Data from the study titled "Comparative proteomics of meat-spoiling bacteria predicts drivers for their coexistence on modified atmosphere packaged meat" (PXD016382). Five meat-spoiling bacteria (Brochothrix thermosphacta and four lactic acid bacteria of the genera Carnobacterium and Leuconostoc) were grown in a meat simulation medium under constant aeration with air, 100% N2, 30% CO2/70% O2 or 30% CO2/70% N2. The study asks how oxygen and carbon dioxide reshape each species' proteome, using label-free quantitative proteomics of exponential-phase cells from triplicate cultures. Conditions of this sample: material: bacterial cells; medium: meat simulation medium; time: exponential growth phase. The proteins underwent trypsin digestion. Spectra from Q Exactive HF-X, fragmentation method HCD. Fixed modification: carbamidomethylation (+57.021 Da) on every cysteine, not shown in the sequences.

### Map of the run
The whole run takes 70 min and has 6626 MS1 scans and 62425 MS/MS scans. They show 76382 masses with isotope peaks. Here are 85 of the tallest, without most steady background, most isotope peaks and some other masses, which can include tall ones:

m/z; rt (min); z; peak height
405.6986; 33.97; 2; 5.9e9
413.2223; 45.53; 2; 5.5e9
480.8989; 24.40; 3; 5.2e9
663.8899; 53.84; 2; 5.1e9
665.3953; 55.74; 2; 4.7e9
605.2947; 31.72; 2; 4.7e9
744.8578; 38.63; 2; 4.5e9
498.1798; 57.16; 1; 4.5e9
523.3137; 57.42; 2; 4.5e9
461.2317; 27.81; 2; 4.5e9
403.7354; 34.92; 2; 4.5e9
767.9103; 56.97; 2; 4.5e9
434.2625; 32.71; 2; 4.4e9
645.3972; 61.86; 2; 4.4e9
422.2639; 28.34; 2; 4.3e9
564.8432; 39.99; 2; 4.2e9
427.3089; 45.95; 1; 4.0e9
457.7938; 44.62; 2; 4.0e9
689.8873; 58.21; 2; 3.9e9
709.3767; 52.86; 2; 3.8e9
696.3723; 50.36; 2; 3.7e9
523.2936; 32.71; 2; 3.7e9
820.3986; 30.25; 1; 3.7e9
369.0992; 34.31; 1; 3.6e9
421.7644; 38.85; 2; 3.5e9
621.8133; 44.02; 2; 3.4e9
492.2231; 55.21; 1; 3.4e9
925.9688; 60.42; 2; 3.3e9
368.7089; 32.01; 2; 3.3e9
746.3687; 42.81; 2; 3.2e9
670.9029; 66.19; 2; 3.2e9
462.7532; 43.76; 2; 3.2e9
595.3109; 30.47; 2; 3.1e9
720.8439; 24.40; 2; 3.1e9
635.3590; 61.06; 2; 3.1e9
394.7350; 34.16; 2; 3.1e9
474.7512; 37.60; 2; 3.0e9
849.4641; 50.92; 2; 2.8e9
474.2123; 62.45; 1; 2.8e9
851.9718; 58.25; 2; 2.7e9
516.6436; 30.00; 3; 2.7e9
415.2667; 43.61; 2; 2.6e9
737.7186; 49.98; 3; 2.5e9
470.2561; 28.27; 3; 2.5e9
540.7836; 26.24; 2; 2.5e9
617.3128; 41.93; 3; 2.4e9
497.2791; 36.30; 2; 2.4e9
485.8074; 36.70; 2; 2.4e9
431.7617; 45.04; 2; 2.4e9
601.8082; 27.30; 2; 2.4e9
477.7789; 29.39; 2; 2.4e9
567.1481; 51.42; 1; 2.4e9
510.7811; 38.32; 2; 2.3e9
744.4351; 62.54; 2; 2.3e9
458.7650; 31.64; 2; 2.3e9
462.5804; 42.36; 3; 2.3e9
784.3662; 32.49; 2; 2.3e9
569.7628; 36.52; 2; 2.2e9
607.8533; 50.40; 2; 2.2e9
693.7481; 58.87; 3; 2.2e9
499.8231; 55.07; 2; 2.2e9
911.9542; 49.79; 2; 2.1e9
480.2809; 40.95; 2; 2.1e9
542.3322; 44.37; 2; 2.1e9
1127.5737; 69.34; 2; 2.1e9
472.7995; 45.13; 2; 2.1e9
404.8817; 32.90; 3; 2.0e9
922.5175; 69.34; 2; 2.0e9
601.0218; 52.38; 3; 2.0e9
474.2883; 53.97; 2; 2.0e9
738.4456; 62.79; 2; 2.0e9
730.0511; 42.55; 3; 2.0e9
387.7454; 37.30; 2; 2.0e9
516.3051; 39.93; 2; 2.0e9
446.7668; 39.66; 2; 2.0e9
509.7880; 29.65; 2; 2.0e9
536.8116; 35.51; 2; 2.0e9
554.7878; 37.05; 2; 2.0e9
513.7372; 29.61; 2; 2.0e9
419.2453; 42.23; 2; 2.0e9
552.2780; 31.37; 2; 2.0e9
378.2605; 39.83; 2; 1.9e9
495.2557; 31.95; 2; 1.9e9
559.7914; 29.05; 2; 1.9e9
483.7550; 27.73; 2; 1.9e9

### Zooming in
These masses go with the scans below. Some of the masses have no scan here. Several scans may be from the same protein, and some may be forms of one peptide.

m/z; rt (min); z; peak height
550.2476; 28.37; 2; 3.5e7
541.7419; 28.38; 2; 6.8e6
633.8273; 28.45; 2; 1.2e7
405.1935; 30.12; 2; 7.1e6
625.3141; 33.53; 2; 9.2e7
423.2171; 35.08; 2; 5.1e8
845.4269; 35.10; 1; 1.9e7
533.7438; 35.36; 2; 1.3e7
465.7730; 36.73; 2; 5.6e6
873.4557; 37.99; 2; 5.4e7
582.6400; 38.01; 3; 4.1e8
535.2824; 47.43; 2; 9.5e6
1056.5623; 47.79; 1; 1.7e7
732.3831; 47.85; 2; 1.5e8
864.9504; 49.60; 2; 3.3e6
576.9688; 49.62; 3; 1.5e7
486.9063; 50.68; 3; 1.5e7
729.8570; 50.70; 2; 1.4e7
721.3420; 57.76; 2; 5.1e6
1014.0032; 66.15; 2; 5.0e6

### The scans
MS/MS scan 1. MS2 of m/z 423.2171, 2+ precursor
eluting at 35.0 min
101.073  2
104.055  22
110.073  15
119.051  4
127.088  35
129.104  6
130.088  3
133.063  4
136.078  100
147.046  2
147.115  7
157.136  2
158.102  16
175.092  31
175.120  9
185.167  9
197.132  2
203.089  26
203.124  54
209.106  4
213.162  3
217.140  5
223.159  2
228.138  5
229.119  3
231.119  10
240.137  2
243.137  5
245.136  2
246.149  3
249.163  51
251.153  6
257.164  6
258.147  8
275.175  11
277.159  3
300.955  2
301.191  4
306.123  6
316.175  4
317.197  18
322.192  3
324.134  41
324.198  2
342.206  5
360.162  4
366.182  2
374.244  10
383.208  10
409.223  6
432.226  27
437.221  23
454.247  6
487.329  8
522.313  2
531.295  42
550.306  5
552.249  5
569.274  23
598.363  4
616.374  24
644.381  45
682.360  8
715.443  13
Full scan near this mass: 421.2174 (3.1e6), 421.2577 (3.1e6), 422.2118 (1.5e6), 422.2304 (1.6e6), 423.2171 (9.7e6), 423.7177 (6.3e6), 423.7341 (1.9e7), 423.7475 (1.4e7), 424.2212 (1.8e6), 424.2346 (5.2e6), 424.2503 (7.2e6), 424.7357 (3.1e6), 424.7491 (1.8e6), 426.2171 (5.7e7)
Matches:
#1 YIDAHLN (0.99)
Source protein: Acyl carrier protein (acpP, A0AAW9JU59)
Annotation:
101.073  2 [?]
104.055  22 [?]
110.073  15 [immonium H]
119.051  4 [?]
127.088  35 [?]
129.104  6 [?]
130.088  3 [?]
133.063  4 [y1]
136.078  100 [immonium Y]
147.046  2 [?]
147.115  7 [?]
157.136  2 [?]
158.102  16 [?]
175.092  31 [?]
175.120  9 [?]
185.167  9 [?]
197.132  2 [?]
203.089  26 [?]
203.124  54 [?]
209.106  4 [?]
213.162  3 [?]
217.140  5 [?]
223.159  2 [?]
228.138  5 [y2-H2O]
229.119  3 [y2-NH3]
231.119  10 [?]
240.137  2 [?]
243.137  5 [?]
245.136  2 [?]
246.149  3 [y2]
249.163  51 [a2]
251.153  6 [?]
257.164  6 [?]
258.147  8 [?]
275.175  11 [?]
277.159  3 [b2]
300.955  2 [?]
301.191  4 [?]
306.123  6 [?]
316.175  4 [?]
317.197  18 [?]
322.192  3 [AHL internal]
324.134  41 [DAH internal]
324.198  2 [?]
342.206  5 [?]
360.162  4 [?]
366.182  2 [y3-NH3]
374.244  10 [?]
383.208  10 [y3]
409.223  6 [?]
432.226  27 [?]
437.221  23 [y4-NH3]
454.247  6 [y4]
487.329  8 [?]
522.313  2 [?]
531.295  42 [?]
550.306  5 [?]
552.249  5 [y5-NH3]
569.274  23 [y5]
598.363  4 [?]
616.374  24 [?]
644.381  45 [?]
682.360  8 [y6]
715.443  13 [?]
Apparently also in the isolation window: MVEIVQK, charge 2, m/z 423.74; its peaks: 147.115 [y1]; 231.119 [b2]; 275.175 [y2]; 360.162 [b3]; 374.244 [y3]; 487.329 [y4]; 616.374 [y5]; 715.443 [y6]

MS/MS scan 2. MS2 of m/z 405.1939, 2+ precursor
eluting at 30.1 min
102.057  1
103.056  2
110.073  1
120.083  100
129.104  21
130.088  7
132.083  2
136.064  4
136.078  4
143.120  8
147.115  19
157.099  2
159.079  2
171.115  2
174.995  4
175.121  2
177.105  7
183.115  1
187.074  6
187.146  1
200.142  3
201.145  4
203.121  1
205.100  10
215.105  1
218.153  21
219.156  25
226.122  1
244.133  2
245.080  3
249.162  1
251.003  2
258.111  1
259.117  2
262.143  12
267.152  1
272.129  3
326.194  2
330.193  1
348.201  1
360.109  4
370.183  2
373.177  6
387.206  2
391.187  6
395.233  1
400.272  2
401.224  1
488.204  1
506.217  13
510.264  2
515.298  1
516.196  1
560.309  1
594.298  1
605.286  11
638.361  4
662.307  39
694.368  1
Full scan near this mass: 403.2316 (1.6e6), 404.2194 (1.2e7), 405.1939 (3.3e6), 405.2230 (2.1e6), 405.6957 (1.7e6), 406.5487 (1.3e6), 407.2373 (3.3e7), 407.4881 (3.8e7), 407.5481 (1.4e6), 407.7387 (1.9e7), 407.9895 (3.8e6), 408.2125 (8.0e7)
Matches:
#1 FGVDEDK (0.99)
Source protein: Acyl carrier protein (acpP, A0AAW9JU59)
Annotation:
102.057  1 [immonium E]
103.056  2 [?]
110.073  1 [?]
120.083  100 [immonium F]
129.104  21 [y1-H2O]
130.088  7 [y1-NH3]
132.083  2 [?]
136.064  4 [?]
136.078  4 [?]
143.120  8 [?]
147.115  19 [y1]
157.099  2 [GV internal]
159.079  2 [?]
171.115  2 [?]
174.995  4 [?]
175.121  2 [?]
177.105  7 [a2]
183.115  1 [?]
187.074  6 [?]
187.146  1 [?]
200.142  3 [?]
201.145  4 [?]
203.121  1 [?]
205.100  10 [b2]
215.105  1 [VD internal]
218.153  21 [?]
219.156  25 [?]
226.122  1 [?]
244.133  2 [y2-H2O]
245.080  3 [DE internal]
249.162  1 [?]
251.003  2 [?]
258.111  1 [?]
259.117  2 [?]
262.143  12 [y2]
267.152  1 [?]
272.129  3 [GVD internal]
326.194  2 [?]
330.193  1 [?]
348.201  1 [?]
360.109  4 [DED internal]
370.183  2 [?]
373.177  6 [y3-H2O]
387.206  2 [?]
391.187  6 [y3]
395.233  1 [?]
400.272  2 [?]
401.224  1 [?]
488.204  1 [y4-H2O]
506.217  13 [y4]
510.264  2 [?]
515.298  1 [?]
516.196  1 [?]
560.309  1 [?]
594.298  1 [?]
605.286  11 [y5]
638.361  4 [?]
662.307  39 [y6]
694.368  1 [?]

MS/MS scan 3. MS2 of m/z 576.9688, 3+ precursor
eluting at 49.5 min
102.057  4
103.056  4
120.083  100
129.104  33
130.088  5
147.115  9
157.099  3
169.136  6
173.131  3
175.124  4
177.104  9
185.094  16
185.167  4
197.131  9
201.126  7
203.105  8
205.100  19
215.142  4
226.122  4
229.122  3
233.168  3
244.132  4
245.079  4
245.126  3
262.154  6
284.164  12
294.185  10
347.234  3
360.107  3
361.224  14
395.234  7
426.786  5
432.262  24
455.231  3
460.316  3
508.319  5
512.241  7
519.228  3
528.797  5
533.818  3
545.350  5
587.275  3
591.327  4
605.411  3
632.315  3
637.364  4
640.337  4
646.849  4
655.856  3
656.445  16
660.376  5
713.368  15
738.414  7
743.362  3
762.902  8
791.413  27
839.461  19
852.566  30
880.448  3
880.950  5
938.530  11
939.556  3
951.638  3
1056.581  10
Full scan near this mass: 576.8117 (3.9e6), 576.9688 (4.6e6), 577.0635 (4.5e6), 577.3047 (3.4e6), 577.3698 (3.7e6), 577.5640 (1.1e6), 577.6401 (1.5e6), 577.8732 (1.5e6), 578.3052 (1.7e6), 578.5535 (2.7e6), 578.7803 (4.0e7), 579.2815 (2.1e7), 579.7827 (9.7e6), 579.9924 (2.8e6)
Matches:
#1 FGVDEDKVTTELTFK (0.99)
Source protein: Acyl carrier protein (acpP, A0AAW9JU59)
Annotation:
102.057  4 [immonium E]
103.056  4 [?]
120.083  100 [immonium F]
129.104  33 [y1-H2O]
130.088  5 [y1-NH3]
147.115  9 [y1]
157.099  3 [GV internal]
169.136  6 [?]
173.131  3 [VT-CO internal]
175.124  4 [?]
177.104  9 [a2]
185.094  16 [TT-H2O internal]
185.167  4 [?]
197.131  9 [LT-H2O internal]
201.126  7 [VT internal]
203.105  8 [TT internal]
205.100  19 [b2]
215.142  4 [LT internal]
226.122  4 [?]
229.122  3 [?]
233.168  3 [?]
244.132  4 [DK internal]
245.079  4 [DE internal]
245.126  3 [?]
262.154  6 [?]
284.164  12 [?]
294.185  10 [y2]
347.234  3 [?]
360.107  3 [DED internal]
361.224  14 [?]
395.234  7 [y3]
426.786  5 [?]
432.262  24 [?]
455.231  3 [?]
460.316  3 [?]
508.319  5 [y4]
512.241  7 [?]
519.228  3 [?]
528.797  5 [?]
533.818  3 [y9^2]
545.350  5 [?]
587.275  3 [?]
591.327  4 [y10^2]
605.411  3 [?]
632.315  3 [?]
637.364  4 [y5]
640.337  4 [?]
646.849  4 [y11-H2O^2]
655.856  3 [y11^2]
656.445  16 [?]
660.376  5 [?]
713.368  15 [y12^2]
738.414  7 [y6]
743.362  3 [?]
762.902  8 [y13^2]
791.413  27 [y14^2]
839.461  19 [y7]
852.566  30 [?]
880.448  3 [?]
880.950  5 [?]
938.530  11 [y8]
939.556  3 [?]
951.638  3 [?]
1056.581  10 [?]
Apparently also in the isolation window: KNEM(ox)INNFIKPGLEDLAVSR, charge 4, m/z 576.81; its peaks: 262.154 [y2]; 361.224 [y3]; 432.262 [y4]; 519.228 [b4]; 545.350 [y5]; 632.315 [b5]; 660.376 [y6]; 1056.581 [y10]

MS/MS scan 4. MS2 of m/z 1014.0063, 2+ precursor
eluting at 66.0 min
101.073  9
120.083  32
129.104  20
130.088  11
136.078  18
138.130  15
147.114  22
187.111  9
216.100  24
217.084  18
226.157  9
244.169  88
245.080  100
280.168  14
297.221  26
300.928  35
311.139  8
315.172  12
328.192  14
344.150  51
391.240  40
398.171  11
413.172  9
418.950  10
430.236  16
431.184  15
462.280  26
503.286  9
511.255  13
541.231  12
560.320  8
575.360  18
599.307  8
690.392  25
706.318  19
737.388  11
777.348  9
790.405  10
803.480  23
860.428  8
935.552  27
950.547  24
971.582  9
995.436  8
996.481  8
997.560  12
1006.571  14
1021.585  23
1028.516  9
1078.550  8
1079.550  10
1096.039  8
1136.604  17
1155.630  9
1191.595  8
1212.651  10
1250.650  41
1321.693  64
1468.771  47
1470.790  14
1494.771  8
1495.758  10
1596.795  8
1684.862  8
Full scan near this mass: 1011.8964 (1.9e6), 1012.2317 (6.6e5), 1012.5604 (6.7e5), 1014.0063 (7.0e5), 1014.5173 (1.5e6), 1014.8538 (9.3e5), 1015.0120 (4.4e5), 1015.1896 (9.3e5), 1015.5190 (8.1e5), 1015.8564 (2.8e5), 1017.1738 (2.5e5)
Matches:
#1 DEVSQFANDAFLDIAFPK (0.99)
Source protein: UPF0346 protein RAK27_17825 (RAK27_17825, A0AAW9JY04)
Annotation:
101.073  9 [immonium Q]
120.083  32 [immonium F]
129.104  20 [y1-H2O]
130.088  11 [y1-NH3]
136.078  18 [?]
138.130  15 [?]
147.114  22 [y1]
187.111  9 [VS internal]
216.100  24 [SQ internal]
217.084  18 [a2]
226.157  9 [y2-H2O]
244.169  88 [y2]
245.080  100 [b2]
280.168  14 [?]
297.221  26 [?]
300.928  35 [?]
311.139  8 [?]
315.172  12 [VSQ internal]
328.192  14 [?]
344.150  51 [b3]
391.240  40 [y3]
398.171  11 [?]
413.172  9 [b4-H2O]
418.950  10 [?]
430.236  16 [?]
431.184  15 [b4]
462.280  26 [y4]
503.286  9 [?]
511.255  13 [?]
541.231  12 [b5-H2O]
560.320  8 [?]
575.360  18 [y5]
599.307  8 [?]
690.392  25 [y6]
706.318  19 [b6]
737.388  11 [?]
777.348  9 [b7]
790.405  10 [y14-NH3^2]
803.480  23 [y7]
860.428  8 [?]
935.552  27 [?]
950.547  24 [y8]
971.582  9 [?]
995.436  8 [?]
996.481  8 [?]
997.560  12 [?]
1006.571  14 [?]
1021.585  23 [y9]
1028.516  9 [?]
1078.550  8 [?]
1079.550  10 [?]
1096.039  8 [?]
1136.604  17 [y10]
1155.630  9 [?]
1191.595  8 [?]
1212.651  10 [?]
1250.650  41 [y11]
1321.693  64 [y12]
1468.771  47 [y13]
1470.790  14 [?]
1494.771  8 [?]
1495.758  10 [?]
1596.795  8 [?]
1684.862  8 [?]

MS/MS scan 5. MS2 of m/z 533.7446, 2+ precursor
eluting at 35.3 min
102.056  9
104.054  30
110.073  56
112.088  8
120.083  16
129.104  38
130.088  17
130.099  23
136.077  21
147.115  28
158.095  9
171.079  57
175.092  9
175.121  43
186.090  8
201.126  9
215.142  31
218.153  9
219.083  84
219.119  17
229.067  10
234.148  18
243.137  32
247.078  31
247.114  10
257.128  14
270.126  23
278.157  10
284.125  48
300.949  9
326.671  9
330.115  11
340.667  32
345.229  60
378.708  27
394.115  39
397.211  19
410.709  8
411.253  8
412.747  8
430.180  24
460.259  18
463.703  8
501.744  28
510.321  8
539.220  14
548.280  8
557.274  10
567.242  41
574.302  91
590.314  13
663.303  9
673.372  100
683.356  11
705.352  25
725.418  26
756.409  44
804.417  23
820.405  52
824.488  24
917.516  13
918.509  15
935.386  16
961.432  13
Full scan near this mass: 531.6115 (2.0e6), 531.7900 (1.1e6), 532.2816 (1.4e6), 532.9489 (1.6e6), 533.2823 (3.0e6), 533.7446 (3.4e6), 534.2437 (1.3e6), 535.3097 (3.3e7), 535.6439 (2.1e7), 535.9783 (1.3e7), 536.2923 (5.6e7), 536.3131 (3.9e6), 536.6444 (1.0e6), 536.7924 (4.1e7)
Matches:
#1 DMM(ox)VNDGIR (0.99)
Source protein: Translation initiation factor IF-3 (infC, A0AAW9JWW7)
Annotation:
102.056  9 [?]
104.054  30 [immonium M]
110.073  56 [?]
112.088  8 [immonium R-NH3]
120.083  16 [?]
129.104  38 [?]
130.088  17 [?]
130.099  23 [?]
136.077  21 [?]
147.115  28 [?]
158.095  9 [y1-NH3]
171.079  57 [?]
175.092  9 [?]
175.121  43 [y1]
186.090  8 [?]
201.126  9 [?]
215.142  31 [?]
218.153  9 [?]
219.083  84 [a2]
219.119  17 [?]
229.067  10 [b2-H2O]
234.148  18 [?]
243.137  32 [?]
247.078  31 [b2]
247.114  10 [?]
257.128  14 [?]
270.126  23 [?]
278.157  10 [?]
284.125  48 [?]
300.949  9 [?]
326.671  9 [?]
330.115  11 [b3-CH4SO]
340.667  32 [?]
345.229  60 [y3]
378.708  27 [y7-CH4SO^2]
394.115  39 [b3]
397.211  19 [?]
410.709  8 [y7^2]
411.253  8 [?]
412.747  8 [?]
430.180  24 [?]
460.259  18 [y4]
463.703  8 [?]
501.744  28 [prec-CH4SO^2]
510.321  8 [?]
539.220  14 [?]
548.280  8 [?]
557.274  10 [y5-NH3]
567.242  41 [?]
574.302  91 [y5]
590.314  13 [?]
663.303  9 [?]
673.372  100 [y6]
683.356  11 [?]
705.352  25 [?]
725.418  26 [?]
756.409  44 [y7-CH4SO]
804.417  23 [?]
820.405  52 [y7]
824.488  24 [?]
917.516  13 [?]
918.509  15 [?]
935.386  16 [?]
961.432  13 [?]

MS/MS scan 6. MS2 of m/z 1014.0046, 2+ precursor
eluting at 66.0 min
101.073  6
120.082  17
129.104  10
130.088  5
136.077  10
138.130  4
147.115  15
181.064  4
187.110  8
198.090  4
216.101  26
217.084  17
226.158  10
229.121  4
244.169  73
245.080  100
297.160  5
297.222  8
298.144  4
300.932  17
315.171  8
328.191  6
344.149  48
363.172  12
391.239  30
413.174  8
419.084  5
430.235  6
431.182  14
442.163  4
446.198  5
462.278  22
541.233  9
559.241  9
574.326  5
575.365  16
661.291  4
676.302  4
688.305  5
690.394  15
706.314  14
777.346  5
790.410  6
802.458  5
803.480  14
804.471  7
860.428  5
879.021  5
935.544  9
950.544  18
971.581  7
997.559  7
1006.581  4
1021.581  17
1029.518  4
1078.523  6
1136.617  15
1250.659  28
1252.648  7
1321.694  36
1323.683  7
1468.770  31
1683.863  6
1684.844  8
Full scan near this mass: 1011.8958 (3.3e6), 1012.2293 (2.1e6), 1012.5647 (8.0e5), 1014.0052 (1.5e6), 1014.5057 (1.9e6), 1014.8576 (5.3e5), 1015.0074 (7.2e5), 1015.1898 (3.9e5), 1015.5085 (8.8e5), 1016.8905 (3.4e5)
Same precursor as scan 4 and at about the same time. The peaks in common include that scan's y6, y7, y8, y9, y10, y11, y12 and y13.
Matches:
#1 DEVSQFANDAFLDIAFPK (0.99)
Source protein: UPF0346 protein RAK27_17825 (RAK27_17825, A0AAW9JY04)
Annotation:
101.073  6 [immonium Q]
120.082  17 [immonium F]
129.104  10 [y1-H2O]
130.088  5 [y1-NH3]
136.077  10 [?]
138.130  4 [?]
147.115  15 [y1]
181.064  4 [?]
187.110  8 [VS internal]
198.090  4 [SQ-H2O internal]
216.101  26 [SQ internal]
217.084  17 [a2]
226.158  10 [y2-H2O]
229.121  4 [EV internal]
244.169  73 [y2]
245.080  100 [b2]
297.160  5 [VSQ-H2O internal]
297.222  8 [?]
298.144  4 [?]
300.932  17 [?]
315.171  8 [VSQ internal]
328.191  6 [?]
344.149  48 [b3]
363.172  12 [SQF internal]
391.239  30 [y3]
413.174  8 [b4-H2O]
419.084  5 [?]
430.235  6 [?]
431.182  14 [b4]
442.163  4 [?]
446.198  5 [?]
462.278  22 [y4]
541.233  9 [b5-H2O]
559.241  9 [b5]
574.326  5 [?]
575.365  16 [y5]
661.291  4 [?]
676.302  4 [?]
688.305  5 [b6-H2O]
690.394  15 [y6]
706.314  14 [b6]
777.346  5 [b7]
790.410  6 [y14-NH3^2]
802.458  5 [?]
803.480  14 [y7]
804.471  7 [?]
860.428  5 [?]
879.021  5 [?]
935.544  9 [?]
950.544  18 [y8]
971.581  7 [?]
997.559  7 [?]
1006.581  4 [?]
1021.581  17 [y9]
1029.518  4 [?]
1078.523  6 [?]
1136.617  15 [y10]
1250.659  28 [y11]
1252.648  7 [?]
1321.694  36 [y12]
1323.683  7 [?]
1468.770  31 [y13]
1683.863  6 [y15]
1684.844  8 [?]

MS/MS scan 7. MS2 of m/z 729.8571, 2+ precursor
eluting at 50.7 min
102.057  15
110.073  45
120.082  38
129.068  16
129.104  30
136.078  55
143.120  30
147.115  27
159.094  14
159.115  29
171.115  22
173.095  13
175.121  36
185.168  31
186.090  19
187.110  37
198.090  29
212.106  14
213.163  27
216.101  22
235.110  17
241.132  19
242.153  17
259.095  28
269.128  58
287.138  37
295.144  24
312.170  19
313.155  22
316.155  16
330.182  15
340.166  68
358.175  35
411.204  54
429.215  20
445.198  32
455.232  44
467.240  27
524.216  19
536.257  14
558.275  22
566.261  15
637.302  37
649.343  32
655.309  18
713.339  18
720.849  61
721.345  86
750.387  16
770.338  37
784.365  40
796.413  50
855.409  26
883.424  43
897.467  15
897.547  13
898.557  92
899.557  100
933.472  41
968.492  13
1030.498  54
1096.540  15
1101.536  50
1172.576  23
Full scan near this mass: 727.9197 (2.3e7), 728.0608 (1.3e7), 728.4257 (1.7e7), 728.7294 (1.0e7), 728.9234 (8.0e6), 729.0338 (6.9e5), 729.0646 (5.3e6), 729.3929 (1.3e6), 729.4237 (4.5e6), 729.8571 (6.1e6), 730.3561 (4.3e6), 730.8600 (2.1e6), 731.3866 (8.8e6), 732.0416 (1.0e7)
Matches:
#1 QSFYHFLMTER (0.99)
Source protein: UPF0346 protein RAK27_17825 (RAK27_17825, A0AAW9JY04)
Annotation:
102.057  15 [immonium E]
110.073  45 [immonium H]
120.082  38 [immonium F]
129.068  16 [?]
129.104  30 [?]
136.078  55 [immonium Y]
143.120  30 [?]
147.115  27 [?]
159.094  14 [?]
159.115  29 [?]
171.115  22 [?]
173.095  13 [?]
175.121  36 [y1]
185.168  31 [?]
186.090  19 [?]
187.110  37 [?]
198.090  29 [b2-H2O]
212.106  14 [?]
213.163  27 [?]
216.101  22 [b2]
235.110  17 [?]
241.132  19 [?]
242.153  17 [?]
259.095  28 [?]
269.128  58 [?]
287.138  37 [y2-NH3]
295.144  24 [?]
312.170  19 [?]
313.155  22 [?]
316.155  16 [?]
330.182  15 [?]
340.166  68 [?]
358.175  35 [?]
411.204  54 [?]
429.215  20 [?]
445.198  32 [?]
455.232  44 [?]
467.240  27 [y7^2]
524.216  19 [?]
536.257  14 [y4]
558.275  22 [?]
566.261  15 [?]
637.302  37 [?]
649.343  32 [y5]
655.309  18 [?]
713.339  18 [?]
720.849  61 [prec-H2O^2]
721.345  86 [prec-NH3^2]
750.387  16 [?]
770.338  37 [?]
784.365  40 [?]
796.413  50 [y6]
855.409  26 [?]
883.424  43 [?]
897.467  15 [?]
897.547  13 [?]
898.557  92 [?]
899.557  100 [?]
933.472  41 [y7]
968.492  13 [?]
1030.498  54 [?]
1096.540  15 [y8]
1101.536  50 [?]
1172.576  23 [?]

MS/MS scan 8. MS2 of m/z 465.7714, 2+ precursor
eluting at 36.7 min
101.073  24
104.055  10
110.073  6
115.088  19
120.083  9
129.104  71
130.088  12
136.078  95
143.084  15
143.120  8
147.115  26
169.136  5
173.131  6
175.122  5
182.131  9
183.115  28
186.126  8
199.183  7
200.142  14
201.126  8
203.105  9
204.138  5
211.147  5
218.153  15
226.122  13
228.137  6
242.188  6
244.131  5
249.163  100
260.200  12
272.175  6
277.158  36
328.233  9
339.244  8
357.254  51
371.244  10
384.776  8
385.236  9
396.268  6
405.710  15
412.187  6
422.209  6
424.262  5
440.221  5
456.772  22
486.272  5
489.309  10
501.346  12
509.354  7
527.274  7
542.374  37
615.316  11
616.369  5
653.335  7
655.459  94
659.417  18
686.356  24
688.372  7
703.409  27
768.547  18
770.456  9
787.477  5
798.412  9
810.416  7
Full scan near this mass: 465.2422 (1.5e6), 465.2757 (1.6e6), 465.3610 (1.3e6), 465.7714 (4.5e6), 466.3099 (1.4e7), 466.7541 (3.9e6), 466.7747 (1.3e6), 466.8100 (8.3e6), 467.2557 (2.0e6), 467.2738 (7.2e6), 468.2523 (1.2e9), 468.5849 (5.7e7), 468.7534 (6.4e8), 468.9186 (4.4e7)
Matches:
#1 KADEVQIK (0.90)
Source protein: Cna B-type domain-containing protein (RAK27_14770, A0AAW9JWC4)
Annotation:
101.073  24 [?]
104.055  10 [?]
110.073  6 [?]
115.088  19 [?]
120.083  9 [?]
129.104  71 [?]
130.088  12 [y1-NH3]
136.078  95 [?]
143.084  15 [?]
143.120  8 [?]
147.115  26 [y1]
169.136  5 [?]
173.131  6 [?]
175.122  5 [?]
182.131  9 [b2-H2O]
183.115  28 [b2-NH3]
186.126  8 [?]
199.183  7 [?]
200.142  14 [b2]
201.126  8 [?]
203.105  9 [?]
204.138  5 [?]
211.147  5 [?]
218.153  15 [?]
226.122  13 [?]
228.137  6 [?]
242.188  6 [y2-H2O]
244.131  5 [?]
249.163  100 [?]
260.200  12 [y2]
272.175  6 [?]
277.158  36 [?]
328.233  9 [?]
339.244  8 [?]
357.254  51 [?]
371.244  10 [?]
384.776  8 [?]
385.236  9 [?]
396.268  6 [?]
405.710  15 [?]
412.187  6 [?]
422.209  6 [?]
424.262  5 [?]
440.221  5 [?]
456.772  22 [?]
486.272  5 [?]
489.309  10 [?]
501.346  12 [?]
509.354  7 [?]
527.274  7 [?]
542.374  37 [?]
615.316  11 [?]
616.369  5 [y5]
653.335  7 [b6-H2O]
655.459  94 [?]
659.417  18 [?]
686.356  24 [?]
688.372  7 [?]
703.409  27 [?]
768.547  18 [?]
770.456  9 [?]
787.477  5 [?]
798.412  9 [?]
810.416  7 [?]

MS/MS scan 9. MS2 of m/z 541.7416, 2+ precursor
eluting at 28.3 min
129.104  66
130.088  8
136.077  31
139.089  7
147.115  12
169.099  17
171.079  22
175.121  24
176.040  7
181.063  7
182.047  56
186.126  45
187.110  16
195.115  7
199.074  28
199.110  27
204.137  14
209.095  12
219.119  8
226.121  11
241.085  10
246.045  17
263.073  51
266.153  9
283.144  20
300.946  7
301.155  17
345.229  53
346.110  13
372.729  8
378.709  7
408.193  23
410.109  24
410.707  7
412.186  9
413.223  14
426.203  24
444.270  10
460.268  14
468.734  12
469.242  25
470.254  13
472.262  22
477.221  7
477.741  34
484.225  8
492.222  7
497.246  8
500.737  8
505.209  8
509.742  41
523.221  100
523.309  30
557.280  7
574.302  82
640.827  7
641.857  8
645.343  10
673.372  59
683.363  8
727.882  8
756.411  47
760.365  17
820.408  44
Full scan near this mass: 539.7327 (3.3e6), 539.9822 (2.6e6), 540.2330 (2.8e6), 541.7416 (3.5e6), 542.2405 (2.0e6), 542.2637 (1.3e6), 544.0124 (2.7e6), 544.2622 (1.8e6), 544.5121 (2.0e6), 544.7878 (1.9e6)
Against scan 5, this peptide measures about 15.99 Da heavier. Recurring here: scan 5's y1, y3, y5, y6, y7 and y7^2. Moved by the same mass: scan 5's b2 to 263.073, b3 to 410.109.
Matches:
#1 DM(ox)M(ox)VNDGIR (0.99)
Source protein: Translation initiation factor IF-3 (infC, A0AAW9JWW7)
Annotation:
129.104  66 [?]
130.088  8 [?]
136.077  31 [?]
139.089  7 [?]
147.115  12 [?]
169.099  17 [?]
171.079  22 [?]
175.121  24 [y1]
176.040  7 [?]
181.063  7 [?]
182.047  56 [?]
186.126  45 [?]
187.110  16 [?]
195.115  7 [?]
199.074  28 [b2-CH4SO]
199.110  27 [?]
204.137  14 [?]
209.095  12 [?]
219.119  8 [?]
226.121  11 [?]
241.085  10 [?]
246.045  17 [?]
263.073  51 [b2]
266.153  9 [?]
283.144  20 [?]
300.946  7 [?]
301.155  17 [?]
345.229  53 [y3]
346.110  13 [b3-CH4SO]
372.729  8 [?]
378.709  7 [y7-CH4SO^2]
408.193  23 [?]
410.109  24 [b3]
410.707  7 [y7^2]
412.186  9 [?]
413.223  14 [?]
426.203  24 [?]
444.270  10 [?]
460.268  14 [?]
468.734  12 [?]
469.242  25 [?]
470.254  13 [?]
472.262  22 [?]
477.221  7 [?]
477.741  34 [?]
484.225  8 [y8^2]
492.222  7 [?]
497.246  8 [?]
500.737  8 [?]
505.209  8 [?]
509.742  41 [prec-CH4SO^2]
523.221  100 [?]
523.309  30 [?]
557.280  7 [y5-NH3]
574.302  82 [y5]
640.827  7 [?]
641.857  8 [?]
645.343  10 [?]
673.372  59 [y6]
683.363  8 [?]
727.882  8 [?]
756.411  47 [y7-CH4SO]
760.365  17 [?]
820.408  44 [y7]

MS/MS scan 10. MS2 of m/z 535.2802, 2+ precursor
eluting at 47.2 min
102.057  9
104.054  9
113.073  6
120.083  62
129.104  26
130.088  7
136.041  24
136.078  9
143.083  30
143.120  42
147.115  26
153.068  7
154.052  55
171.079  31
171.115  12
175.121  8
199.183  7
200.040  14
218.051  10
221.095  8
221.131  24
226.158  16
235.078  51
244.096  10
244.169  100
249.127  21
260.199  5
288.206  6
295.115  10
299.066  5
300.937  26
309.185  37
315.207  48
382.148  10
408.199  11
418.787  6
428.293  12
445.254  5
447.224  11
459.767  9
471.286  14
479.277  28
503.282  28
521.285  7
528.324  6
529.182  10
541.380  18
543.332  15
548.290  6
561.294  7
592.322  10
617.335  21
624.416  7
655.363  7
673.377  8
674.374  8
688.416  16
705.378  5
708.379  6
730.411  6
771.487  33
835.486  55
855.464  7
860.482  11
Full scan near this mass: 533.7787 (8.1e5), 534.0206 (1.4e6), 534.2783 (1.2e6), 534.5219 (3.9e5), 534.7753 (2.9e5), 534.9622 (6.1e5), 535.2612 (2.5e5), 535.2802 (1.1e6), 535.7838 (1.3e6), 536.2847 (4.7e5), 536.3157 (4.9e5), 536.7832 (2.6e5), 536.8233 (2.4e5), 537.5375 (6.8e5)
Matches:
#1 SM(ox)FM(ox)LLAPK (0.99)
Source protein: Translation initiation factor IF-3 (infC, A0AAW9JWW7)
Annotation:
102.057  9 [?]
104.054  9 [immonium M]
113.073  6 [?]
120.083  62 [immonium F]
129.104  26 [y1-H2O]
130.088  7 [y1-NH3]
136.041  24 [?]
136.078  9 [?]
143.083  30 [?]
143.120  42 [?]
147.115  26 [y1]
153.068  7 [?]
154.052  55 [?]
171.079  31 [b2-CH4SO]
171.115  12 [?]
175.121  8 [?]
199.183  7 [?]
200.040  14 [?]
218.051  10 [?]
221.095  8 [?]
221.131  24 [?]
226.158  16 [y2-H2O]
235.078  51 [b2]
244.096  10 [?]
244.169  100 [y2]
249.127  21 [?]
260.199  5 [?]
288.206  6 [?]
295.115  10 [?]
299.066  5 [?]
300.937  26 [?]
309.185  37 [?]
315.207  48 [y3]
382.148  10 [b3]
408.199  11 [FM(ox)L internal]
418.787  6 [?]
428.293  12 [y4]
445.254  5 [M(ox)LLA internal]
447.224  11 [?]
459.767  9 [?]
471.286  14 [?]
479.277  28 [?]
503.282  28 [prec-CH4SO^2]
521.285  7 [FM(ox)LL internal]
528.324  6 [?]
529.182  10 [b4]
541.380  18 [y5]
543.332  15 [?]
548.290  6 [?]
561.294  7 [?]
592.322  10 [?]
617.335  21 [?]
624.416  7 [y6-CH4SO]
655.363  7 [?]
673.377  8 [?]
674.374  8 [?]
688.416  16 [y6]
705.378  5 [?]
708.379  6 [?]
730.411  6 [?]
771.487  33 [y7-CH4SO]
835.486  55 [y7]
855.464  7 [?]
860.482  11 [?]

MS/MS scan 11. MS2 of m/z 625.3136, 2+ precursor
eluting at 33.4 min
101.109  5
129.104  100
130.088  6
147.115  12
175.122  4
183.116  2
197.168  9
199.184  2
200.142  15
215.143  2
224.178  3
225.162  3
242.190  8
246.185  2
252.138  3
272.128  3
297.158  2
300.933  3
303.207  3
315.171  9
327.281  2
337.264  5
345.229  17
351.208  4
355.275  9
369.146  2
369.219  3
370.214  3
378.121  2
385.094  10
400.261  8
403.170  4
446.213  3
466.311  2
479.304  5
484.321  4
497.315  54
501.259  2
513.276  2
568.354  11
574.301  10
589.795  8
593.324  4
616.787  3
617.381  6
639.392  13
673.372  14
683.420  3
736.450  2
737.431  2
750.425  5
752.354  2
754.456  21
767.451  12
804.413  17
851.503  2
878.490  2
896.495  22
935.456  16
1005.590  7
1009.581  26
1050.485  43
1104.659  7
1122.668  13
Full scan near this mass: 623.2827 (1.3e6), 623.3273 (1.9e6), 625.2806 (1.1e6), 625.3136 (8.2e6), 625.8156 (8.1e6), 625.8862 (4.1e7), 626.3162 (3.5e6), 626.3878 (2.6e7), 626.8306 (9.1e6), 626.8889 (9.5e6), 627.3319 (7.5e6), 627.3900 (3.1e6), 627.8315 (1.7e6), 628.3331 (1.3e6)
Relative to scan 9, this peptide measures about 167.14 Da heavier. Recurring here: that scan's y1, y3, y5 and y6.
Matches:
#1 AKDMMVNDGIR (0.99)
Source protein: Translation initiation factor IF-3 (infC, A0AAW9JWW7)
Annotation:
101.109  5 [immonium K]
129.104  100 [?]
130.088  6 [?]
147.115  12 [?]
175.122  4 [y1]
183.116  2 [b2-NH3]
197.168  9 [?]
199.184  2 [?]
200.142  15 [b2]
215.143  2 [?]
224.178  3 [?]
225.162  3 [?]
242.190  8 [?]
246.185  2 [?]
252.138  3 [?]
272.128  3 [?]
297.158  2 [b3-H2O]
300.933  3 [?]
303.207  3 [?]
315.171  9 [b3]
327.281  2 [?]
337.264  5 [?]
345.229  17 [y3]
351.208  4 [?]
355.275  9 [?]
369.146  2 [?]
369.219  3 [?]
370.214  3 [?]
378.121  2 [DMM internal]
385.094  10 [?]
400.261  8 [?]
403.170  4 [?]
446.213  3 [b4]
466.311  2 [?]
479.304  5 [?]
484.321  4 [?]
497.315  54 [?]
501.259  2 [?]
513.276  2 [?]
568.354  11 [?]
574.301  10 [y5]
589.795  8 [y10^2]
593.324  4 [?]
616.787  3 [?]
617.381  6 [?]
639.392  13 [?]
673.372  14 [y6]
683.420  3 [?]
736.450  2 [?]
737.431  2 [?]
750.425  5 [?]
752.354  2 [?]
754.456  21 [?]
767.451  12 [?]
804.413  17 [y7]
851.503  2 [?]
878.490  2 [?]
896.495  22 [?]
935.456  16 [y8]
1005.590  7 [?]
1009.581  26 [?]
1050.485  43 [y9]
1104.659  7 [?]
1122.668  13 [?]

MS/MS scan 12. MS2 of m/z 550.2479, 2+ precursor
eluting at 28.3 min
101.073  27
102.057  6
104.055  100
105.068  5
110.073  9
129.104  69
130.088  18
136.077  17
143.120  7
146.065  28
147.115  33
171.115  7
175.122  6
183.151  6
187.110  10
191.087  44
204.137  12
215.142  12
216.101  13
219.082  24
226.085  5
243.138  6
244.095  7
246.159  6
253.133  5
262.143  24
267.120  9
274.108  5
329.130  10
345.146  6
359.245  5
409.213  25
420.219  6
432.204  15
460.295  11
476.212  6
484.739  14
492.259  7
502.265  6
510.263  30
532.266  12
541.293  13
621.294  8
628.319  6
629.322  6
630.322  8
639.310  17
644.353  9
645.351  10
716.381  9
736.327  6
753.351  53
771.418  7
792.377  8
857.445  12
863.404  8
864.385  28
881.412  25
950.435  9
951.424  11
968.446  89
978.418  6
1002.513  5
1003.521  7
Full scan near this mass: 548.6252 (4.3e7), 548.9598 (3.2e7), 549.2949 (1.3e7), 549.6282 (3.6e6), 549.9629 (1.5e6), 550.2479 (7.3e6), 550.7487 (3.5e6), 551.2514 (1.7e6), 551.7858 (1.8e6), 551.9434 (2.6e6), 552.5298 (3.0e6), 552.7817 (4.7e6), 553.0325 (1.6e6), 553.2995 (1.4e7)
Matches:
#1 MSQNETFDK (0.99)
Source protein: Acyl carrier protein (acpP, A0AAW9JU59)
Annotation:
101.073  27 [immonium Q]
102.057  6 [immonium E]
104.055  100 [immonium M]
105.068  5 [?]
110.073  9 [?]
129.104  69 [y1-H2O]
130.088  18 [y1-NH3]
136.077  17 [?]
143.120  7 [?]
146.065  28 [?]
147.115  33 [y1]
171.115  7 [?]
175.122  6 [?]
183.151  6 [?]
187.110  10 [?]
191.087  44 [a2]
204.137  12 [?]
215.142  12 [?]
216.101  13 [SQ internal]
219.082  24 [b2]
226.085  5 [NE-H2O internal]
243.138  6 [?]
244.095  7 [NE internal]
246.159  6 [?]
253.133  5 [?]
262.143  24 [y2]
267.120  9 [?]
274.108  5 [?]
329.130  10 [b3-H2O]
345.146  6 [NET internal]
359.245  5 [?]
409.213  25 [y3]
420.219  6 [?]
432.204  15 [y7-H2O^2]
460.295  11 [?]
476.212  6 [y8-NH3^2]
484.739  14 [?]
492.259  7 [?]
502.265  6 [?]
510.263  30 [y4]
532.266  12 [?]
541.293  13 [?]
621.294  8 [y5-H2O]
628.319  6 [?]
629.322  6 [?]
630.322  8 [?]
639.310  17 [y5]
644.353  9 [?]
645.351  10 [?]
716.381  9 [?]
736.327  6 [y6-NH3]
753.351  53 [y6]
771.418  7 [?]
792.377  8 [?]
857.445  12 [?]
863.404  8 [y7-H2O]
864.385  28 [y7-NH3]
881.412  25 [y7]
950.435  9 [y8-H2O]
951.424  11 [y8-NH3]
968.446  89 [y8]
978.418  6 [?]
1002.513  5 [?]
1003.521  7 [?]

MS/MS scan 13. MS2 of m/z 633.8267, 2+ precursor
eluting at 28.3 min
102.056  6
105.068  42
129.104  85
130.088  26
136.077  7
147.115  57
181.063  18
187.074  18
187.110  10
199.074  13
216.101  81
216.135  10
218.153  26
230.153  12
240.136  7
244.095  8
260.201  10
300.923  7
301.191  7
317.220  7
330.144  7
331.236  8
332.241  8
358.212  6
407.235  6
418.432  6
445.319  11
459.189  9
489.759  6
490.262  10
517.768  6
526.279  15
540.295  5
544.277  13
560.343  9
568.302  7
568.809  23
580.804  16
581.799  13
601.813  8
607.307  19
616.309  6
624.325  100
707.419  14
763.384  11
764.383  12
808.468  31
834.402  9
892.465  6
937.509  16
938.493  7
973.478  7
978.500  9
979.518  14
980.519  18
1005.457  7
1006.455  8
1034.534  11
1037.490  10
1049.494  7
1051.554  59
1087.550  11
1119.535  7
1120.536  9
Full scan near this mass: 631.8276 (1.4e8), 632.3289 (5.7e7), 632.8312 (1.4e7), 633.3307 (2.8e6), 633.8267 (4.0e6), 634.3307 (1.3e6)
Matches:
#1 SQNETFDKVAK (0.99)
Source protein: Acyl carrier protein (acpP, A0AAW9JU59)
Annotation:
102.056  6 [immonium E]
105.068  42 [?]
129.104  85 [y1-H2O]
130.088  26 [y1-NH3]
136.077  7 [?]
147.115  57 [y1]
181.063  18 [?]
187.074  18 [?]
187.110  10 [?]
199.074  13 [b2-NH3]
216.101  81 [b2]
216.135  10 [?]
218.153  26 [y2]
230.153  12 [?]
240.136  7 [?]
244.095  8 [NE internal]
260.201  10 [?]
300.923  7 [?]
301.191  7 [?]
317.220  7 [y3]
330.144  7 [b3]
331.236  8 [?]
332.241  8 [?]
358.212  6 [?]
407.235  6 [?]
418.432  6 [?]
445.319  11 [y4]
459.189  9 [b4]
489.759  6 [?]
490.262  10 [?]
517.768  6 [y9-NH3^2]
526.279  15 [y9^2]
540.295  5 [?]
544.277  13 [?]
560.343  9 [y5]
568.302  7 [?]
568.809  23 [?]
580.804  16 [?]
581.799  13 [y10-NH3^2]
601.813  8 [?]
607.307  19 [?]
616.309  6 [?]
624.325  100 [?]
707.419  14 [y6]
763.384  11 [?]
764.383  12 [?]
808.468  31 [y7]
834.402  9 [?]
892.465  6 [?]
937.509  16 [y8]
938.493  7 [?]
973.478  7 [?]
978.500  9 [?]
979.518  14 [?]
980.519  18 [?]
1005.457  7 [?]
1006.455  8 [?]
1034.534  11 [y9-NH3]
1037.490  10 [?]
1049.494  7 [b9]
1051.554  59 [y9]
1087.550  11 [?]
1119.535  7 [?]
1120.536  9 [b10]

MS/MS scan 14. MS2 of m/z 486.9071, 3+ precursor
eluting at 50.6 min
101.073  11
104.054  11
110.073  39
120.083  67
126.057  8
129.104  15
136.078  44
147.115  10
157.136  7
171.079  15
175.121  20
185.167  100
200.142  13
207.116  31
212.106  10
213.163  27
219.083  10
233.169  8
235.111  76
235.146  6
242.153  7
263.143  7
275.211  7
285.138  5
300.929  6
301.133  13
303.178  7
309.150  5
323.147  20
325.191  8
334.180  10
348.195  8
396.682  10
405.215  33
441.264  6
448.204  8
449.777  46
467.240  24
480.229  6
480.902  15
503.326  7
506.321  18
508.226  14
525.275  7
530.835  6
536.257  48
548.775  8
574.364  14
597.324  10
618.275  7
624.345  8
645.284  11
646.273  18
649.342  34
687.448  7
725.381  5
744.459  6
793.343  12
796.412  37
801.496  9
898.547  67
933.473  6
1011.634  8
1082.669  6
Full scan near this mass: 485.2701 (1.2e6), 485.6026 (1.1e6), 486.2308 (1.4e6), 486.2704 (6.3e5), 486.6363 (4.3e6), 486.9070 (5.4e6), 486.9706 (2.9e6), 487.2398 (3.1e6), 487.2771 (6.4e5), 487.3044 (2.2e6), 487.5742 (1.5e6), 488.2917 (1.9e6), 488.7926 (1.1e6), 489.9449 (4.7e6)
Same neutral mass as scan 7, at another charge and at about the same time. The peaks in common include scan 7's y1, y4, y5, y6, y7 and y7^2.
Matches:
#1 QSFYHFLMTER (0.99)
Source protein: UPF0346 protein RAK27_17825 (RAK27_17825, A0AAW9JY04)
Annotation:
101.073  11 [a1]
104.054  11 [immonium M]
110.073  39 [immonium H]
120.083  67 [immonium F]
126.057  8 [?]
129.104  15 [?]
136.078  44 [immonium Y]
147.115  10 [?]
157.136  7 [?]
171.079  15 [?]
175.121  20 [y1]
185.167  100 [?]
200.142  13 [?]
207.116  31 [SF-CO internal]
212.106  10 [?]
213.163  27 [?]
219.083  10 [?]
233.169  8 [?]
235.111  76 [SF internal]
235.146  6 [?]
242.153  7 [?]
263.143  7 [?]
275.211  7 [?]
285.138  5 [HF internal]
300.929  6 [?]
301.133  13 [YH internal]
303.178  7 [?]
309.150  5 [?]
323.147  20 [b5-H2O^2]
325.191  8 [?]
334.180  10 [?]
348.195  8 [?]
396.682  10 [b6-H2O^2]
405.215  33 [y3]
441.264  6 [?]
448.204  8 [FYH internal]
449.777  46 [?]
467.240  24 [y7^2]
480.229  6 [?]
480.902  15 [prec-H2O^3]
503.326  7 [?]
506.321  18 [?]
508.226  14 [b4-H2O]
525.275  7 [?]
530.835  6 [?]
536.257  48 [y4]
548.775  8 [y8^2]
574.364  14 [?]
597.324  10 [?]
618.275  7 [?]
624.345  8 [?]
645.284  11 [b5-H2O]
646.273  18 [b5-NH3]
649.342  34 [y5]
687.448  7 [?]
725.381  5 [?]
744.459  6 [?]
793.343  12 [b6-NH3]
796.412  37 [y6]
801.496  9 [?]
898.547  67 [?]
933.473  6 [y7]
1011.634  8 [?]
1082.669  6 [?]

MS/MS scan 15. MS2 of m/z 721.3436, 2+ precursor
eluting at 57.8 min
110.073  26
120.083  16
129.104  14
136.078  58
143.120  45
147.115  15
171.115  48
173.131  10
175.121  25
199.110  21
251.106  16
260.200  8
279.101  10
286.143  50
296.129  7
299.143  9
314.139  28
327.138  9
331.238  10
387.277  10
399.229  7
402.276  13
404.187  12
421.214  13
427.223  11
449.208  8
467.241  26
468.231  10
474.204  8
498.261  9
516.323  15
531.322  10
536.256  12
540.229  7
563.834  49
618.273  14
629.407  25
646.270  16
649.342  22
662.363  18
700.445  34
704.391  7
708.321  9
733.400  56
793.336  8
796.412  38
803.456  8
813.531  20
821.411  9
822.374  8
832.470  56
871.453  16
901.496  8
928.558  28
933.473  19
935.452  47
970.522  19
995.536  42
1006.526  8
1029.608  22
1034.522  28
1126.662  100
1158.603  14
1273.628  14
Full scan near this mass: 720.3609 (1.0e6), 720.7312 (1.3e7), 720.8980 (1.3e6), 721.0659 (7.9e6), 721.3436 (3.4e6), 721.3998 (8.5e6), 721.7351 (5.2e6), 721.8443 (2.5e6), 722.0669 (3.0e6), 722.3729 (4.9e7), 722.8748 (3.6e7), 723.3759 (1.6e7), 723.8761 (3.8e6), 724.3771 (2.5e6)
Against scan 14, this peptide measures about 17.03 Da lighter. The peaks in common include that scan's y1, y4, y5, y6, y7 and y7^2.
Matches:
#1 (pyro)-QSFYHFLMTER (0.99)
Source protein: UPF0346 protein RAK27_17825 (RAK27_17825, A0AAW9JY04)
Annotation:
110.073  26 [immonium H]
120.083  16 [immonium F]
129.104  14 [?]
136.078  58 [immonium Y]
143.120  45 [?]
147.115  15 [?]
171.115  48 [?]
173.131  10 [?]
175.121  25 [y1]
199.110  21 [?]
251.106  16 [?]
260.200  8 [?]
279.101  10 [?]
286.143  50 [?]
296.129  7 [?]
299.143  9 [?]
314.139  28 [?]
327.138  9 [?]
331.238  10 [?]
387.277  10 [?]
399.229  7 [?]
402.276  13 [?]
404.187  12 [?]
421.214  13 [?]
427.223  11 [?]
449.208  8 [?]
467.241  26 [y7^2]
468.231  10 [?]
474.204  8 [?]
498.261  9 [?]
516.323  15 [?]
531.322  10 [?]
536.256  12 [y4]
540.229  7 [?]
563.834  49 [?]
618.273  14 [a5]
629.407  25 [?]
646.270  16 [b5]
649.342  22 [y5]
662.363  18 [?]
700.445  34 [?]
704.391  7 [?]
708.321  9 [?]
733.400  56 [?]
793.336  8 [b6]
796.412  38 [y6]
803.456  8 [?]
813.531  20 [?]
821.411  9 [?]
822.374  8 [?]
832.470  56 [?]
871.453  16 [?]
901.496  8 [?]
928.558  28 [?]
933.473  19 [y7]
935.452  47 [?]
970.522  19 [?]
995.536  42 [?]
1006.526  8 [?]
1029.608  22 [?]
1034.522  28 [?]
1126.662  100 [?]
1158.603  14 [?]
1273.628  14 [?]

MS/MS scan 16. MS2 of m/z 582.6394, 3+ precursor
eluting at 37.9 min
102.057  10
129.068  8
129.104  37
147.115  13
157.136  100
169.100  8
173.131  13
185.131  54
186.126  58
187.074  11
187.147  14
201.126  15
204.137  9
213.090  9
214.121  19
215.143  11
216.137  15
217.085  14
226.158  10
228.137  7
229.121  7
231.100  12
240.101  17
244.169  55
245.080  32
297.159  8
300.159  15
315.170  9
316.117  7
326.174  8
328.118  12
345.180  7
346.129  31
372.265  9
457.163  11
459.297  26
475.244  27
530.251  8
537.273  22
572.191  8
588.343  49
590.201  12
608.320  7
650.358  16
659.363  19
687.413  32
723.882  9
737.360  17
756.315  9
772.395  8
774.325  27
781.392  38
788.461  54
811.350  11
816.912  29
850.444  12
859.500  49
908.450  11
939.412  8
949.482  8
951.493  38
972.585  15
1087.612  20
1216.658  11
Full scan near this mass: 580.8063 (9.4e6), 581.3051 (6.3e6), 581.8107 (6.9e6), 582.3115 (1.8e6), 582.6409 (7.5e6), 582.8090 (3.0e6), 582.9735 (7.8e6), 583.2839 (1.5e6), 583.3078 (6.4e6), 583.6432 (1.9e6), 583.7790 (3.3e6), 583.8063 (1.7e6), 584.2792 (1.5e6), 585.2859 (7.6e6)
Matches:
#1 LADETEDLATVESKPK (0.99)
Source protein: Translation initiation factor IF-3 (infC, A0AAW9JWW7)
Annotation:
102.057  10 [immonium E]
129.068  8 [?]
129.104  37 [y1-H2O]
147.115  13 [y1]
157.136  100 [a2]
169.100  8 [?]
173.131  13 [TV-CO internal]
185.131  54 [b2]
186.126  58 [?]
187.074  11 [AD internal]
187.147  14 [?]
201.126  15 [TV internal]
204.137  9 [?]
213.090  9 [ET-H2O internal]
214.121  19 [?]
215.143  11 [?]
216.137  15 [SK internal]
217.085  14 [ES internal]
226.158  10 [y2-H2O]
228.137  7 [?]
229.121  7 [DL internal]
231.100  12 [ET internal]
240.101  17 [?]
244.169  55 [y2]
245.080  32 [DE internal]
297.159  8 [?]
300.159  15 [b3]
315.170  9 [?]
316.117  7 [ADE internal]
326.174  8 [?]
328.118  12 [DET-H2O internal]
345.180  7 [ESK internal]
346.129  31 [DET internal]
372.265  9 [y3]
457.163  11 [?]
459.297  26 [y4]
475.244  27 [?]
530.251  8 [b5]
537.273  22 [?]
572.191  8 [?]
588.343  49 [y5]
590.201  12 [?]
608.320  7 [?]
650.358  16 [y12-H2O^2]
659.363  19 [y12^2]
687.413  32 [y6]
723.882  9 [y13^2]
737.360  17 [?]
756.315  9 [b7-H2O]
772.395  8 [y14-H2O^2]
774.325  27 [b7]
781.392  38 [y14^2]
788.461  54 [y7]
811.350  11 [?]
816.912  29 [y15^2]
850.444  12 [?]
859.500  49 [y8]
908.450  11 [?]
939.412  8 [?]
949.482  8 [?]
951.493  38 [?]
972.585  15 [y9]
1087.612  20 [y10]
1216.658  11 [y11]
Apparently also in the isolation window: NVTIETSAMAK, charge 2, m/z 582.81; its peaks: 214.121 [b2]; 315.170 [b3]; 737.360 [y7]; 850.444 [y8]; 951.493 [y9]

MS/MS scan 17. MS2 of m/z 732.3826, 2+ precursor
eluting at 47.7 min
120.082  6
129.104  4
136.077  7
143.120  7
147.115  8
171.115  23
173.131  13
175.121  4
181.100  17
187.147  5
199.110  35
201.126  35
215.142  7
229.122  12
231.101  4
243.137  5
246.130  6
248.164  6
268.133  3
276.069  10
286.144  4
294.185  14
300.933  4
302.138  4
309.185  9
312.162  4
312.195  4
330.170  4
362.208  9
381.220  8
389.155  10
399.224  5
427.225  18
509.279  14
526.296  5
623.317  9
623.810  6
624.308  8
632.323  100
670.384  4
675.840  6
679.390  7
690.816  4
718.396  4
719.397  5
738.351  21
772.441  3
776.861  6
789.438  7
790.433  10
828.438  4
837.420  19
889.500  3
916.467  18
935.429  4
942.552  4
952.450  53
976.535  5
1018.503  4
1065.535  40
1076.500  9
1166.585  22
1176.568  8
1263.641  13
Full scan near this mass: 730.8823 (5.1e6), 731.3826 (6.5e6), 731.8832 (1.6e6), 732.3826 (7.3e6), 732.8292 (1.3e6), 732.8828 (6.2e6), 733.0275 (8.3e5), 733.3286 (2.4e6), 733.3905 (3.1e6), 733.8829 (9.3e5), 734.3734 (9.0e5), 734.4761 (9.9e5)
Matches:
#1 LSPTIDVNDFNTK (0.99)
Source protein: Translation initiation factor IF-3 (infC, A0AAW9JWW7)
Annotation:
120.082  6 [immonium F]
129.104  4 [y1-H2O]
136.077  7 [?]
143.120  7 [?]
147.115  8 [y1]
171.115  23 [PT-CO internal]
173.131  13 [a2]
175.121  4 [?]
181.100  17 [PT-H2O internal]
187.147  5 [TI-CO internal]
199.110  35 [PT internal]
201.126  35 [b2]
215.142  7 [TI internal]
229.122  12 [ID internal]
231.101  4 [?]
243.137  5 [?]
246.130  6 [?]
248.164  6 [y2]
268.133  3 [SPT-H2O internal]
276.069  10 [?]
286.144  4 [SPT internal]
294.185  14 [PTI-H2O internal]
300.933  4 [?]
302.138  4 [?]
309.185  9 [?]
312.162  4 [TID-H2O internal]
312.195  4 [PTI internal]
330.170  4 [TID internal]
362.208  9 [y3]
381.220  8 [b4-H2O]
389.155  10 [?]
399.224  5 [?]
427.225  18 [PTID internal]
509.279  14 [y4]
526.296  5 [PTIDV internal]
623.317  9 [y11-H2O^2]
623.810  6 [y11-NH3^2]
624.308  8 [y5]
632.323  100 [y11^2]
670.384  4 [?]
675.840  6 [y12^2]
679.390  7 [?]
690.816  4 [?]
718.396  4 [?]
719.397  5 [?]
738.351  21 [y6]
772.441  3 [?]
776.861  6 [?]
789.438  7 [?]
790.433  10 [?]
828.438  4 [?]
837.420  19 [y7]
889.500  3 [?]
916.467  18 [?]
935.429  4 [y8-NH3]
942.552  4 [?]
952.450  53 [y8]
976.535  5 [?]
1018.503  4 [?]
1065.535  40 [y9]
1076.500  9 [?]
1166.585  22 [y10]
1176.568  8 [?]
1263.641  13 [y11]

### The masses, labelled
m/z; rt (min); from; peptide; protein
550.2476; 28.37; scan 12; MSQNETFDK; acpP
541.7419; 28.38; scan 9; DM(ox)M(ox)VNDGIR; infC
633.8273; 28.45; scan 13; SQNETFDKVAK; acpP
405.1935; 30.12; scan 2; FGVDEDK; acpP
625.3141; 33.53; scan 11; AKDMMVNDGIR; infC
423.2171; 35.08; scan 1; YIDAHLN; acpP
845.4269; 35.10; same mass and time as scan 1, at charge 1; YIDAHLN; acpP
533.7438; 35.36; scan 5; DMM(ox)VNDGIR; infC
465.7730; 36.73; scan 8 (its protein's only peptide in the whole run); KADEVQIK; Cna B-type domain-containing protein (A0AAW9JWC4) (rests on one peptide)
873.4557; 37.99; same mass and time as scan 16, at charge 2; LADETEDLATVESKPK; infC
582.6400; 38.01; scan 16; LADETEDLATVESKPK; infC
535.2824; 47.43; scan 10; SM(ox)FM(ox)LLAPK; infC
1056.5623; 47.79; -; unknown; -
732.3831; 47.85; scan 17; LSPTIDVNDFNTK; infC
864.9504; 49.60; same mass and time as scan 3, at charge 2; FGVDEDKVTTELTFK; acpP
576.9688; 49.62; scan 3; FGVDEDKVTTELTFK; acpP
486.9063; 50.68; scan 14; QSFYHFLMTER; UPF0346 protein RAK27_17825 (A0AAW9JY04)
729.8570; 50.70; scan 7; QSFYHFLMTER; UPF0346 protein RAK27_17825 (A0AAW9JY04)
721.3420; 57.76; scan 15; (pyro)-QSFYHFLMTER; UPF0346 protein RAK27_17825 (A0AAW9JY04)
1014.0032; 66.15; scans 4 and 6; DEVSQFANDAFLDIAFPK; UPF0346 protein RAK27_17825 (A0AAW9JY04)

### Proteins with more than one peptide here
- Scans 1, 2, 3, 12 and 13: 5 peptides of Acyl carrier protein (acpP, A0AAW9JU59). These scans cover residues 1-12, 18-32 and 74-80 of its 80 residues.
- Scans 4, 6, 7, 14 and 15: 2 peptides of UPF0346 protein RAK27_17825 (RAK27_17825, A0AAW9JY04). These scans cover residues 3-13 and 19-36 of its 73 residues.
- Scans 5, 9, 10, 11, 16 and 17: 5 peptides of Translation initiation factor IF-3 (infC, A0AAW9JWW7). These scans cover residues 4-14, 92-104, 142-157 and 162-170 of its 173 residues.